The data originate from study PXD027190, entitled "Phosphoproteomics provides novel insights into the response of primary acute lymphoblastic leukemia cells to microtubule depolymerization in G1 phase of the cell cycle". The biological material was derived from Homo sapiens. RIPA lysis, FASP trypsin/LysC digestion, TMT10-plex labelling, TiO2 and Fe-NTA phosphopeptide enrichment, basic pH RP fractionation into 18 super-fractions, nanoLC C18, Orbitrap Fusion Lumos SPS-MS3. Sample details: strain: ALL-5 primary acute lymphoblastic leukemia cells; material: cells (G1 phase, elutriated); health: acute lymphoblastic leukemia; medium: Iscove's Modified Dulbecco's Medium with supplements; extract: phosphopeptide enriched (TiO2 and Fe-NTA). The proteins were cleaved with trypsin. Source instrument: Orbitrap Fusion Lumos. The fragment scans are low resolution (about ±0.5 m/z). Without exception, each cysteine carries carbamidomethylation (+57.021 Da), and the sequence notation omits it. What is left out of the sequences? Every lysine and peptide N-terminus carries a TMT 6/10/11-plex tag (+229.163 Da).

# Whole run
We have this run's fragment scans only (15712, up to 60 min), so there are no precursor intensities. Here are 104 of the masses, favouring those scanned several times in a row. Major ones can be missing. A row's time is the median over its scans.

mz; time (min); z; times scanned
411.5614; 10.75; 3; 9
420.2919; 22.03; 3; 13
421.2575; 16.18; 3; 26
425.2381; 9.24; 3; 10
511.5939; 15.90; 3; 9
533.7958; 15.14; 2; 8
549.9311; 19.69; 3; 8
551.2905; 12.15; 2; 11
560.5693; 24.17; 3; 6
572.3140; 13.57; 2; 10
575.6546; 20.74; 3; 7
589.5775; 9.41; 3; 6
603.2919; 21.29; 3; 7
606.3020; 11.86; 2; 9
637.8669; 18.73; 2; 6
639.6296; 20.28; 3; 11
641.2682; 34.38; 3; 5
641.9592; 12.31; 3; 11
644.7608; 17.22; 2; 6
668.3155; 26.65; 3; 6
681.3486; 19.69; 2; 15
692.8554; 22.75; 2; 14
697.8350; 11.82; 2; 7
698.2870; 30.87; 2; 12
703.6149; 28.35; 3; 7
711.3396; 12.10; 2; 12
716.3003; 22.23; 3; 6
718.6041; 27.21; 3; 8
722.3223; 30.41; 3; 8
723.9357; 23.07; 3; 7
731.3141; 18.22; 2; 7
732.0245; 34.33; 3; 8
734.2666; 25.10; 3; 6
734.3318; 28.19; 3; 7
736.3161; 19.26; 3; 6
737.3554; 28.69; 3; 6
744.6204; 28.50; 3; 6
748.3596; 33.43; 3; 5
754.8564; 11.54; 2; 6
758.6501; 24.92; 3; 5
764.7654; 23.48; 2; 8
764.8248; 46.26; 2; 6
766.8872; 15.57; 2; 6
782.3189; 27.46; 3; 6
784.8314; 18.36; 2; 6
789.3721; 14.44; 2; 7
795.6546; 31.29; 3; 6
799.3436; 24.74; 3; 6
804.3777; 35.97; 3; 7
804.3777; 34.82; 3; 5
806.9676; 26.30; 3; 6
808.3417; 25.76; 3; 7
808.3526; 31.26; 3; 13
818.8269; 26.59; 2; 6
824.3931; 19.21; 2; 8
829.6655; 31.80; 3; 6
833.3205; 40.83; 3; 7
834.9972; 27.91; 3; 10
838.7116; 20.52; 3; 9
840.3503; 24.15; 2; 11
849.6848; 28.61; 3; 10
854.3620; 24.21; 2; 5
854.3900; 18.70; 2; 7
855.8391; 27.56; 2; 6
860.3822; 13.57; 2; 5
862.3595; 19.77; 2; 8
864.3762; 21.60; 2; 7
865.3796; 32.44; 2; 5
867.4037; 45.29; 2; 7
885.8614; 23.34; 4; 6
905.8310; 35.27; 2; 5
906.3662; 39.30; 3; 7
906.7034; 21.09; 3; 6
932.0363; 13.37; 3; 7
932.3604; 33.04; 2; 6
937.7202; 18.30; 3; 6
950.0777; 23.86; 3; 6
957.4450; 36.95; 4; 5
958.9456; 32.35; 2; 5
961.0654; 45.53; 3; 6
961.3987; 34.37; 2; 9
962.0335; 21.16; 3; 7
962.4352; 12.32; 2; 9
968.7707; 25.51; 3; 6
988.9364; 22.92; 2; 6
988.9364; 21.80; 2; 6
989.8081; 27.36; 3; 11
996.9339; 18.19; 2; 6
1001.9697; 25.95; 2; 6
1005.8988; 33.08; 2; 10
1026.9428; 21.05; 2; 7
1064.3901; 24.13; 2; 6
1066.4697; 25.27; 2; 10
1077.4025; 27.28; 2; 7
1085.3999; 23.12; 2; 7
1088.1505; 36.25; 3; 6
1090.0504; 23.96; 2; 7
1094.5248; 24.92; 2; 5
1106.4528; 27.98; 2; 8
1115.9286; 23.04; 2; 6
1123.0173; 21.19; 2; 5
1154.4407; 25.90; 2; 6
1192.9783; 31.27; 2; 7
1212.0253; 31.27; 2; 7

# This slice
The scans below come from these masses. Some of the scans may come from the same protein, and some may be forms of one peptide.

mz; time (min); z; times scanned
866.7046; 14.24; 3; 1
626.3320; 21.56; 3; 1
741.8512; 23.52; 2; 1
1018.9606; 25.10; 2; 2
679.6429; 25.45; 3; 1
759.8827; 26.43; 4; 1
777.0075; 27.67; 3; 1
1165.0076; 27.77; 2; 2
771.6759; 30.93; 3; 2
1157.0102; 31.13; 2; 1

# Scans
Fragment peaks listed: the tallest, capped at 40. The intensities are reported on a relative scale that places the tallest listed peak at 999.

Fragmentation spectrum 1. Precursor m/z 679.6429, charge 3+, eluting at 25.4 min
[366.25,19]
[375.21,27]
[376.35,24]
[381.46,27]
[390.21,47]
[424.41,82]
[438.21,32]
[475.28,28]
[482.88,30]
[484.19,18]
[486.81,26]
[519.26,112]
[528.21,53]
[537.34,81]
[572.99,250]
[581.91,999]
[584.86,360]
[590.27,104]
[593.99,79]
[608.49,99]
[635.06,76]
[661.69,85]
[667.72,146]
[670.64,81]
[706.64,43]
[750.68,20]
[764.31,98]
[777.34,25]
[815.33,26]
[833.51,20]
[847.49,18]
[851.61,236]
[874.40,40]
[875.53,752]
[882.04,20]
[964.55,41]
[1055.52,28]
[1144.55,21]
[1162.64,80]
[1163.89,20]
Ranking:
  S(+79.97)ST(+79.97)PLPTISSSAENTR | 0.35
  S(+79.97)S(+79.97)TPLPTISSSAENTR | 0.35
  SS(+79.97)T(+79.97)PLPTISSSAENTR | 0.30
Protein: Lamina-associated polypeptide 2, isoforms beta/gamma (TMPO, P42167)
Identified fragments, assuming the first: {"581.91": "y11++", "875.53": "b5", "584.86": "b8-H2O++", "572.99": "y11-H2O++", "851.61": "y8", "519.26": "y4", "590.27": "y5", "764.31": "y7", "537.34": "b7++", "1162.64": "y11", "593.99": "b8++", "390.21": "y3", "964.55": "y9", "874.40": "b6-H3PO4", "482.88": "y9++", "1055.52": "b7-H2O", "815.33": "b13-H2O++", "484.19": "b2"}

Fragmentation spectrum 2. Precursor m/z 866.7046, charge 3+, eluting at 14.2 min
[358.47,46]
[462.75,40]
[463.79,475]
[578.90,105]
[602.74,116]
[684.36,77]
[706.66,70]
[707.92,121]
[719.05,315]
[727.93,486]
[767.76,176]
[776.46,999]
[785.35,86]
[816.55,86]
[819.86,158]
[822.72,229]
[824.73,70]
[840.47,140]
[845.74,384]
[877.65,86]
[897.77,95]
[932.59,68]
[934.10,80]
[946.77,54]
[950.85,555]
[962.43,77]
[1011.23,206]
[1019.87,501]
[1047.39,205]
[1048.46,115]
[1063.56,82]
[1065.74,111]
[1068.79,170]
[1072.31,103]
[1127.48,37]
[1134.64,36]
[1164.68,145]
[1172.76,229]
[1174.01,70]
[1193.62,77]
Ranking:
  QNGSNDSDRYS(+79.97)DNEEDSK | 0.60
  QNGSNDSDRY(+79.97)SDNEEDSK | 0.30
  QNGSNDS(+79.97)DRYSDNEEDSK | 0.05
Protein: Lamina-associated polypeptide 2, isoforms beta/gamma (TMPO, P42167)
Identified fragments, assuming the first: {"950.85": "y6", "1019.87": "b16-H3PO4++", "463.79": "y2", "845.74": "b6", "1011.23": "b15++", "767.76": "b11++ or y10-H2O++", "1068.79": "b16++", "602.74": "b9++", "1065.74": "y7", "1072.31": "y17-H3PO4++", "897.77": "b14-H3PO4++", "785.35": "y11-H3PO4++", "877.65": "y12++", "946.77": "b14++", "358.47": "b1", "1134.64": "y8-H3PO4"}

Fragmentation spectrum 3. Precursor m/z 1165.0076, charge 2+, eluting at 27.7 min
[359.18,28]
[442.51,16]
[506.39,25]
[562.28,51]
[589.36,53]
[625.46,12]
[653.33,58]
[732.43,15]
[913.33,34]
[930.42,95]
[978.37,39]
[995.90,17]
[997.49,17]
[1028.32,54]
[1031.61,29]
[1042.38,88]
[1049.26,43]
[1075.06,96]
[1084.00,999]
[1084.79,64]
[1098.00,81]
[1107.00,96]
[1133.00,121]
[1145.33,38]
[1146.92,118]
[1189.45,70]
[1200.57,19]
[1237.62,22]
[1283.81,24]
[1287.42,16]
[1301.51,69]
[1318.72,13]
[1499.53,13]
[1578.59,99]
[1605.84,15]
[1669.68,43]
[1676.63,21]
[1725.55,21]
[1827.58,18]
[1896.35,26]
Ranking:
  EM(+15.99)FPYEASTPTGISAS(+79.97)CR | 0.70
  EM(+15.99)FPYEASTPTGIS(+79.97)ASCR | 0.25
Protein: Lamina-associated polypeptide 2, isoforms beta/gamma (TMPO, P42167)
Identified fragments, assuming the first: {"1578.59": "y15-H3PO4", "930.42": "y9-H3PO4", "1042.38": "b6", "1189.45": "y12-H3PO4", "1301.51": "b9", "653.33": "b3", "1028.32": "y9", "562.28": "y5-H3PO4", "1669.68": "b13", "1031.61": "y10-H3PO4", "359.18": "b1", "1676.63": "y15", "1200.57": "b8", "1287.42": "y12", "1499.53": "b11"}

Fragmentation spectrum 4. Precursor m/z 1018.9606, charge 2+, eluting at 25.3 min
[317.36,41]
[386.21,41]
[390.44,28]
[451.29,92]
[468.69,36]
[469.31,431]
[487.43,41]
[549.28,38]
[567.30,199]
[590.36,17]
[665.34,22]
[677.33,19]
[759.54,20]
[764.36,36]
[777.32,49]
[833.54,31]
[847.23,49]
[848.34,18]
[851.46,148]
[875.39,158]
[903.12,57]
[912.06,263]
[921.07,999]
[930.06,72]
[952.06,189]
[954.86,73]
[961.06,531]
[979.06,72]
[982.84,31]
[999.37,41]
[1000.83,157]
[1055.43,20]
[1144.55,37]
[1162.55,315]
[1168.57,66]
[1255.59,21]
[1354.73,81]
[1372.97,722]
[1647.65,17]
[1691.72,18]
Ranking:
  SS(+79.97)T(+79.97)PLPTISSSAENTR | 0.75
  S(+79.97)S(+79.97)TPLPTISSSAENTR | 0.15
  S(+79.97)ST(+79.97)PLPTISSSAENTR | 0.10
Protein: Lamina-associated polypeptide 2, isoforms beta/gamma (TMPO, P42167)
Identified fragments, assuming the first: {"1372.97": "y13", "1162.55": "y11", "567.30": "b3-H3PO4", "875.39": "b5", "851.46": "y8", "1354.73": "y13-H2O", "1168.57": "b8-H2O", "777.32": "b5-H3PO4", "847.23": "a5", "317.36": "b1", "386.21": "b2-H3PO4", "1144.55": "y11-H2O", "764.36": "y7", "833.54": "y8-H2O", "390.44": "y3", "665.34": "b3", "1255.59": "b9-H2O", "1055.43": "b7-H2O", "677.33": "y6", "590.36": "y5", "1647.65": "b13"}

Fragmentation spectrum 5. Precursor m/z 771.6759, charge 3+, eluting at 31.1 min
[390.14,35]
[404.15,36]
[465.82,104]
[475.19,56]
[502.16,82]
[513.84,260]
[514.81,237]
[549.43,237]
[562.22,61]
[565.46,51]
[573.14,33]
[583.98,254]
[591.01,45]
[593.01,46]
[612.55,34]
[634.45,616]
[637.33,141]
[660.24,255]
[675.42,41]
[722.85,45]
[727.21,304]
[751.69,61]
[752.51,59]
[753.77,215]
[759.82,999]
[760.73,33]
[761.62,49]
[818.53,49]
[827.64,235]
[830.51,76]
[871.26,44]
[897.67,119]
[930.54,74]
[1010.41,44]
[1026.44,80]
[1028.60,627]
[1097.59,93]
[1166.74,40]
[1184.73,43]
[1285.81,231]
Ranking:
  EMFPYEASTPTGISAS(+79.97)CR | 0.98
Protein: Lamina-associated polypeptide 2, isoforms beta/gamma (TMPO, P42167)
Identified fragments: {"1028.60": "y9", "634.45": "b9-H2O++", "513.84": "b6++", "660.24": "y5", "549.43": "b7++", "827.64": "b13++", "1285.81": "b9", "637.33": "b3", "897.67": "b5 or b15-H2O++", "465.82": "y9-H3PO4++", "1097.59": "b7", "502.16": "y3", "1026.44": "b6", "930.54": "y9-H3PO4", "562.22": "y5-H3PO4", "475.19": "y4-H3PO4", "565.46": "y10++", "818.53": "b13-H2O++", "1010.41": "y9-H2O", "871.26": "b14++", "1184.73": "b8", "675.42": "y6-H3PO4", "1166.74": "b8-H2O", "404.15": "y3-H3PO4", "573.14": "y4"}

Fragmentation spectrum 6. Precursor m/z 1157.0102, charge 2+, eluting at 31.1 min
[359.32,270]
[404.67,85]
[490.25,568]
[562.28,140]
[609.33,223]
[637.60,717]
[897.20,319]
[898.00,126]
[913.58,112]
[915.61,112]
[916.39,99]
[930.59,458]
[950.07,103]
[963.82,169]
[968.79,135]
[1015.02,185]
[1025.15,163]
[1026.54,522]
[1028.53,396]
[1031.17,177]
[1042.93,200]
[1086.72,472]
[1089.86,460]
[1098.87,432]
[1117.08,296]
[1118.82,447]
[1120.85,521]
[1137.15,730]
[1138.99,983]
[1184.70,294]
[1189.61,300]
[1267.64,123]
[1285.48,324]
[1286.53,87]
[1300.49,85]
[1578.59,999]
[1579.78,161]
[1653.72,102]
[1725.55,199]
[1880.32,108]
Ranking:
  EMFPYEASTPTGISAS(+79.97)CR | 0.50
  EMFPYEASTPTGIS(+79.97)ASCR | 0.45
Protein: Lamina-associated polypeptide 2, isoforms beta/gamma (TMPO, P42167)
Identified fragments, assuming the first: {"1578.59": "y15-H3PO4", "637.60": "b3", "490.25": "b2", "1026.54": "b6", "930.59": "y9-H3PO4", "1118.82": "y11-H3PO4", "1028.53": "y9", "1285.48": "b9", "1189.61": "y12-H3PO4", "1184.70": "b8", "359.32": "b1", "609.33": "a3", "562.28": "y5-H3PO4", "1267.64": "b9-H2O", "913.58": "y8-H2O", "1653.72": "b13", "1286.53": "b9 isotope"}

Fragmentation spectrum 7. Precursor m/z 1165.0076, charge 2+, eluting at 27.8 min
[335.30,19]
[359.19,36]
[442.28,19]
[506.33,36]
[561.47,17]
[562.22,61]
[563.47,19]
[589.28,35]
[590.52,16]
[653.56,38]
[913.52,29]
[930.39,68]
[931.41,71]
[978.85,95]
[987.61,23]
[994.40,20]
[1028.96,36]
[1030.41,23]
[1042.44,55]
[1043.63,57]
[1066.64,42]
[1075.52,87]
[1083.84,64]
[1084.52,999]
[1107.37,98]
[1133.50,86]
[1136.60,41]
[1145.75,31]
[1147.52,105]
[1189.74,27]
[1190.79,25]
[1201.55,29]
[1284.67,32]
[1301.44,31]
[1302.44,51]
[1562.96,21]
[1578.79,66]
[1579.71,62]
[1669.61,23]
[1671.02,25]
Compared with scan 5, this peptide measures about 15.99 Da heavier. Moved by the same mass: scan 5's b3 to 653.56, b6 to 1042.44, b9 to 1301.44.
Ranking:
  EM(+15.99)FPYEASTPTGIS(+79.97)ASCR | 0.60
  EM(+15.99)FPYEASTPTGISAS(+79.97)CR | 0.40
Protein: Lamina-associated polypeptide 2, isoforms beta/gamma (TMPO, P42167)
Identified fragments, assuming the first: {"931.41": "y8", "930.39": "y9-H3PO4", "1578.79": "y15-H3PO4", "562.22": "y5-H3PO4", "1042.44": "b6", "653.56": "b3", "359.19": "b1", "506.33": "b2", "1301.44": "b9", "913.52": "b5", "1189.74": "y12-H3PO4", "1190.79": "y12-H3PO4 isotope", "335.30": "y2"}

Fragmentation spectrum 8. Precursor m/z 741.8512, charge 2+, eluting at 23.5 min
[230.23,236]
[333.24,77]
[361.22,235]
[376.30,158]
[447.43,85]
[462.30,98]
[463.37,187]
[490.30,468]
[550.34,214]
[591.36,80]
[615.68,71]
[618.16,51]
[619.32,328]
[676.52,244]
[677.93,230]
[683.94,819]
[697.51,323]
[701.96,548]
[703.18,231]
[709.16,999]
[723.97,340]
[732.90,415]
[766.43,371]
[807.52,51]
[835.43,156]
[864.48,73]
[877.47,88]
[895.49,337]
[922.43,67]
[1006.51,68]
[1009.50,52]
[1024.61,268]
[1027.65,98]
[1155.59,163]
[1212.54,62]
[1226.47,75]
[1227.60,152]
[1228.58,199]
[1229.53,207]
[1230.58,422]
Ranking:
  MEES(+79.97)FSSK | 0.99
Protein: Lamina-associated polypeptide 2, isoforms beta/gamma (TMPO, P42167)
Identified fragments: {"490.30": "b2", "732.90": "precursor-H2O++", "766.43": "y5-H3PO4", "895.49": "y6-H3PO4", "619.32": "b3", "697.51": "y4", "1024.61": "y7-H3PO4", "361.22": "b1", "550.34": "y3", "463.37": "y2", "376.30": "y1", "835.43": "b5-H3PO4", "462.30": "a2", "591.36": "a3", "333.24": "a1", "864.48": "y5", "922.43": "b6-H3PO4", "1009.50": "b7-H3PO4"}

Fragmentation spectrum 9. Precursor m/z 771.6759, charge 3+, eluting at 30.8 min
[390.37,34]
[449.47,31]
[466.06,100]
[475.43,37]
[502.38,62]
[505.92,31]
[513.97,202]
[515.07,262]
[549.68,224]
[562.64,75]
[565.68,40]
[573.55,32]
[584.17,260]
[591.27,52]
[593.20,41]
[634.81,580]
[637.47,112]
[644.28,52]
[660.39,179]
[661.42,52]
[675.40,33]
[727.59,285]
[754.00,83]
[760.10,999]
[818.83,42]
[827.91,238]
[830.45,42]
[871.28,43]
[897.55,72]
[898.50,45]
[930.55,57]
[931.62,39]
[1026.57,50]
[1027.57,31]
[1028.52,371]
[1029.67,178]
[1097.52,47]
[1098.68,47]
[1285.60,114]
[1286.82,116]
Same precursor as scan 5 and at about the same time. Recurring here: scan 5's b6++, b7, b7++, b9, b14++, y3, y5 and y9.
Ranking:
  EMFPYEASTPTGISAS(+79.97)CR | 0.90
  EMFPYEASTPTGIS(+79.97)ASCR | 0.10
Protein: Lamina-associated polypeptide 2, isoforms beta/gamma (TMPO, P42167)
Identified fragments, assuming the first: {"1028.52": "y9", "515.07": "y9++", "549.68": "b7++", "513.97": "b6++", "660.39": "y5", "1029.67": "y9 isotope", "1285.60": "b9", "637.47": "b3", "466.06": "y9-H3PO4++", "897.55": "b5", "502.38": "y3", "930.55": "y9-H3PO4", "661.42": "y5 isotope", "644.28": "y12++", "1026.57": "b6", "1097.52": "b7", "898.50": "b5 isotope", "871.28": "b14++", "830.45": "y7", "475.43": "y4-H3PO4", "675.40": "y6-H3PO4", "505.92": "y9-H2O++", "1027.57": "b6 isotope"}

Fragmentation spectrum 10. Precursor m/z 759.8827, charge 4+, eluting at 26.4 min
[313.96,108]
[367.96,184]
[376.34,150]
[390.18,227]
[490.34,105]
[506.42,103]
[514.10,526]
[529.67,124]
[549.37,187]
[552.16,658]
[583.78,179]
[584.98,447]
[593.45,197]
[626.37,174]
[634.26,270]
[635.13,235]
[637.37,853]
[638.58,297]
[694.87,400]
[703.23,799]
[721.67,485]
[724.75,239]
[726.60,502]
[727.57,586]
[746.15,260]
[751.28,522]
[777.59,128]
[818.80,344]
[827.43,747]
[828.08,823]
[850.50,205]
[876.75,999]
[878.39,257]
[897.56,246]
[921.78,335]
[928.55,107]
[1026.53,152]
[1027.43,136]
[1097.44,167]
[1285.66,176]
Ranking:
  EMFPYEASTPTGISAS(+79.97)CRRPIK | 0.50
  EMFPYEASTPTGIS(+79.97)ASCRRPIK | 0.45
Protein: Lamina-associated polypeptide 2, isoforms beta/gamma (TMPO, P42167)
Identified fragments, assuming the first: {"876.75": "y13++", "637.37": "b3", "828.08": "y12++", "827.43": "b13++", "584.98": "y13+++", "921.78": "y15-H3PO4++", "878.39": "y14-H3PO4++", "897.56": "b5 or b15-H2O++", "549.37": "b7++", "367.96": "b4++", "1285.66": "b9 or y9-H3PO4", "1097.44": "b7", "1026.53": "b6", "376.34": "y1", "777.59": "y11++", "490.34": "b2"}

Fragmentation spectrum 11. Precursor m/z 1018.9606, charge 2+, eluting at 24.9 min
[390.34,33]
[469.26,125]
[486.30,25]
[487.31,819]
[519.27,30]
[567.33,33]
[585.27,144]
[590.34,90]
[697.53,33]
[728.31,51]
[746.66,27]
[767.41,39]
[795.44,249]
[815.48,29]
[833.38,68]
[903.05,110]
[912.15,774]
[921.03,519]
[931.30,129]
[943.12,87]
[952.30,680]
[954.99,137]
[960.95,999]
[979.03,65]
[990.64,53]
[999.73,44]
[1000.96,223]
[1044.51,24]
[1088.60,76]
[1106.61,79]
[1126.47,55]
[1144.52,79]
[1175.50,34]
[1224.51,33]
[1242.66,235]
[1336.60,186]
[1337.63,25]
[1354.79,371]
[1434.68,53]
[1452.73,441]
Ranking:
  S(+79.97)STPLPTISSS(+79.97)AENTR | 0.15
  S(+79.97)STPLPTIS(+79.97)SSAENTR | 0.15
  S(+79.97)STPLPTISS(+79.97)SAENTR | 0.15
  SS(+79.97)TPLPTISSS(+79.97)AENTR | 0.15
Protein: Lamina-associated polypeptide 2, isoforms beta/gamma (TMPO, P42167), if the peptide is right
Identified fragments, assuming the first: {"487.31": "b3-H3PO4", "1452.73": "y13", "1354.79": "y13-H3PO4", "795.44": "b5", "1242.66": "y11", "585.27": "b3", "931.30": "y8", "590.34": "y5", "1106.61": "b8", "1144.52": "y11-H3PO4", "1088.60": "b8-H2O", "833.38": "y8-H3PO4", "1434.68": "y13-H2O", "767.41": "a5", "1175.50": "b9-H2O", "390.34": "y3", "567.33": "b3-H2O", "1224.51": "y11-H2O", "697.53": "b5-H3PO4", "519.27": "y4", "1044.51": "y9"}

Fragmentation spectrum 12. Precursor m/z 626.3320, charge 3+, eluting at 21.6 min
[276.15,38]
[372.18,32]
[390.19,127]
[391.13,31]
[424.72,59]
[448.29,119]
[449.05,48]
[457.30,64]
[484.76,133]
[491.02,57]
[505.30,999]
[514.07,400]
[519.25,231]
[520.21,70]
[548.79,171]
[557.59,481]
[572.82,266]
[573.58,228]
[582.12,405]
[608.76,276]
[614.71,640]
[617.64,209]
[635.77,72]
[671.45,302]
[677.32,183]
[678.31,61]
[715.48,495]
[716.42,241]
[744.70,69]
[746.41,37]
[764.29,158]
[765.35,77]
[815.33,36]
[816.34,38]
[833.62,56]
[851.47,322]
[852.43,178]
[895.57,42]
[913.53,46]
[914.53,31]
Ranking:
  SSTPLPTISSSAENTR | 0.99
Protein: Lamina-associated polypeptide 2, isoforms beta/gamma (TMPO, P42167)
Identified fragments: {"505.30": "b3", "715.48": "b5", "557.59": "b9++", "582.12": "y11++", "514.07": "b8++", "851.47": "y8", "572.82": "y11-H2O++", "716.42": "b5 isotope", "519.25": "y4", "677.32": "y6", "852.43": "y8 isotope", "548.79": "b9-H2O++ or b9-NH3++", "764.29": "y7", "390.19": "y3", "765.35": "y7 isotope", "520.21": "y4 isotope", "678.31": "y6 isotope", "913.53": "b7", "895.57": "b7-H2O", "276.15": "y2", "746.41": "y7-H2O", "372.18": "y3-H2O", "391.13": "y3 isotope", "914.53": "b7 isotope"}

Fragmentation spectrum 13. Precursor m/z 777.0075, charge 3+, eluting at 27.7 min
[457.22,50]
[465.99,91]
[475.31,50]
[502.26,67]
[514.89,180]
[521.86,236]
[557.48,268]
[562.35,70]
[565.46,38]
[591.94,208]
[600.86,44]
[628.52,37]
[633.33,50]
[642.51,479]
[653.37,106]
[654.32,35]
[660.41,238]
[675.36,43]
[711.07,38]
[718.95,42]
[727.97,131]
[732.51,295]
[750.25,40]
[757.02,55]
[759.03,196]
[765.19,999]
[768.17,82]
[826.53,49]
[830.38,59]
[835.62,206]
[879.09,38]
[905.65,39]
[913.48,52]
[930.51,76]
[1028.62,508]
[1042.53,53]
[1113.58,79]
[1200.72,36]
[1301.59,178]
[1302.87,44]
Compared with scan 5, the neutral mass is about 15.99 Da heavier. Recurring here: that scan's y3, y5, y9 and y10++. Moved by the same mass, divided by the ion's charge: scan 5's b3 to 653.37, b6 to 1042.53, b6++ to 521.86, b7 to 1113.58, b7++ to 557.48.
Ranking:
  EM(+15.99)FPYEASTPTGISAS(+79.97)CR | 0.90
  EM(+15.99)FPYEASTPTGIS(+79.97)ASCR | 0.10
Protein: Lamina-associated polypeptide 2, isoforms beta/gamma (TMPO, P42167)
Identified fragments, assuming the first: {"1028.62": "y9", "642.51": "b9-H2O++", "732.51": "y7-H3PO4 or b4-H2O", "557.48": "b7++", "660.41": "y5", "521.86": "b6++", "835.62": "b13++", "514.89": "y9++", "1301.59": "b9", "653.37": "b3", "465.99": "y9-H3PO4++", "1113.58": "b7", "930.51": "y9-H3PO4", "562.35": "y5-H3PO4", "502.26": "y3", "830.38": "y7", "1042.53": "b6", "913.48": "b5", "475.31": "y4-H3PO4", "826.53": "b13-H2O++", "675.36": "y6-H3PO4", "905.65": "b15-H2O++", "879.09": "b14++", "565.46": "y10++", "1200.72": "b8", "654.32": "b3 isotope"}

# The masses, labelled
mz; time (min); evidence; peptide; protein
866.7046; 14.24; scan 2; QNGSNDSDRYS(+79.97)DNEEDSK (site uncertain); TMPO
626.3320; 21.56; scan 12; SSTPLPTISSSAENTR; TMPO
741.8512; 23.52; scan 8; MEES(+79.97)FSSK; TMPO
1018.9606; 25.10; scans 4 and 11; SS(+79.97)T(+79.97)PLPTISSSAENTR (site uncertain); TMPO
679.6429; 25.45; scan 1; S(+79.97)ST(+79.97)PLPTISSSAENTR (site uncertain); TMPO
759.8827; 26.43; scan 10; EMFPYEASTPTGISAS(+79.97)CRRPIK (site uncertain); TMPO
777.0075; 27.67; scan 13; EM(+15.99)FPYEASTPTGISAS(+79.97)CR (site uncertain); TMPO
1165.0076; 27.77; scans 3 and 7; EM(+15.99)FPYEASTPTGISAS(+79.97)CR (site uncertain); TMPO
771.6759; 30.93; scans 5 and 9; EMFPYEASTPTGISAS(+79.97)CR; TMPO
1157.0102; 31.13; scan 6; EMFPYEASTPTGISAS(+79.97)CR (site uncertain); TMPO

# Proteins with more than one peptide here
- Scans 1, 2, 3, 4, 5, 6, 7, 8, 9, 10, 12 and 13: 5 peptides of Lamina-associated polypeptide 2, isoforms beta/gamma (TMPO, P42167). These scans cover residues 158-191, 347-368 and 382-389 of its 454 residues. Scan 11 may belong here too.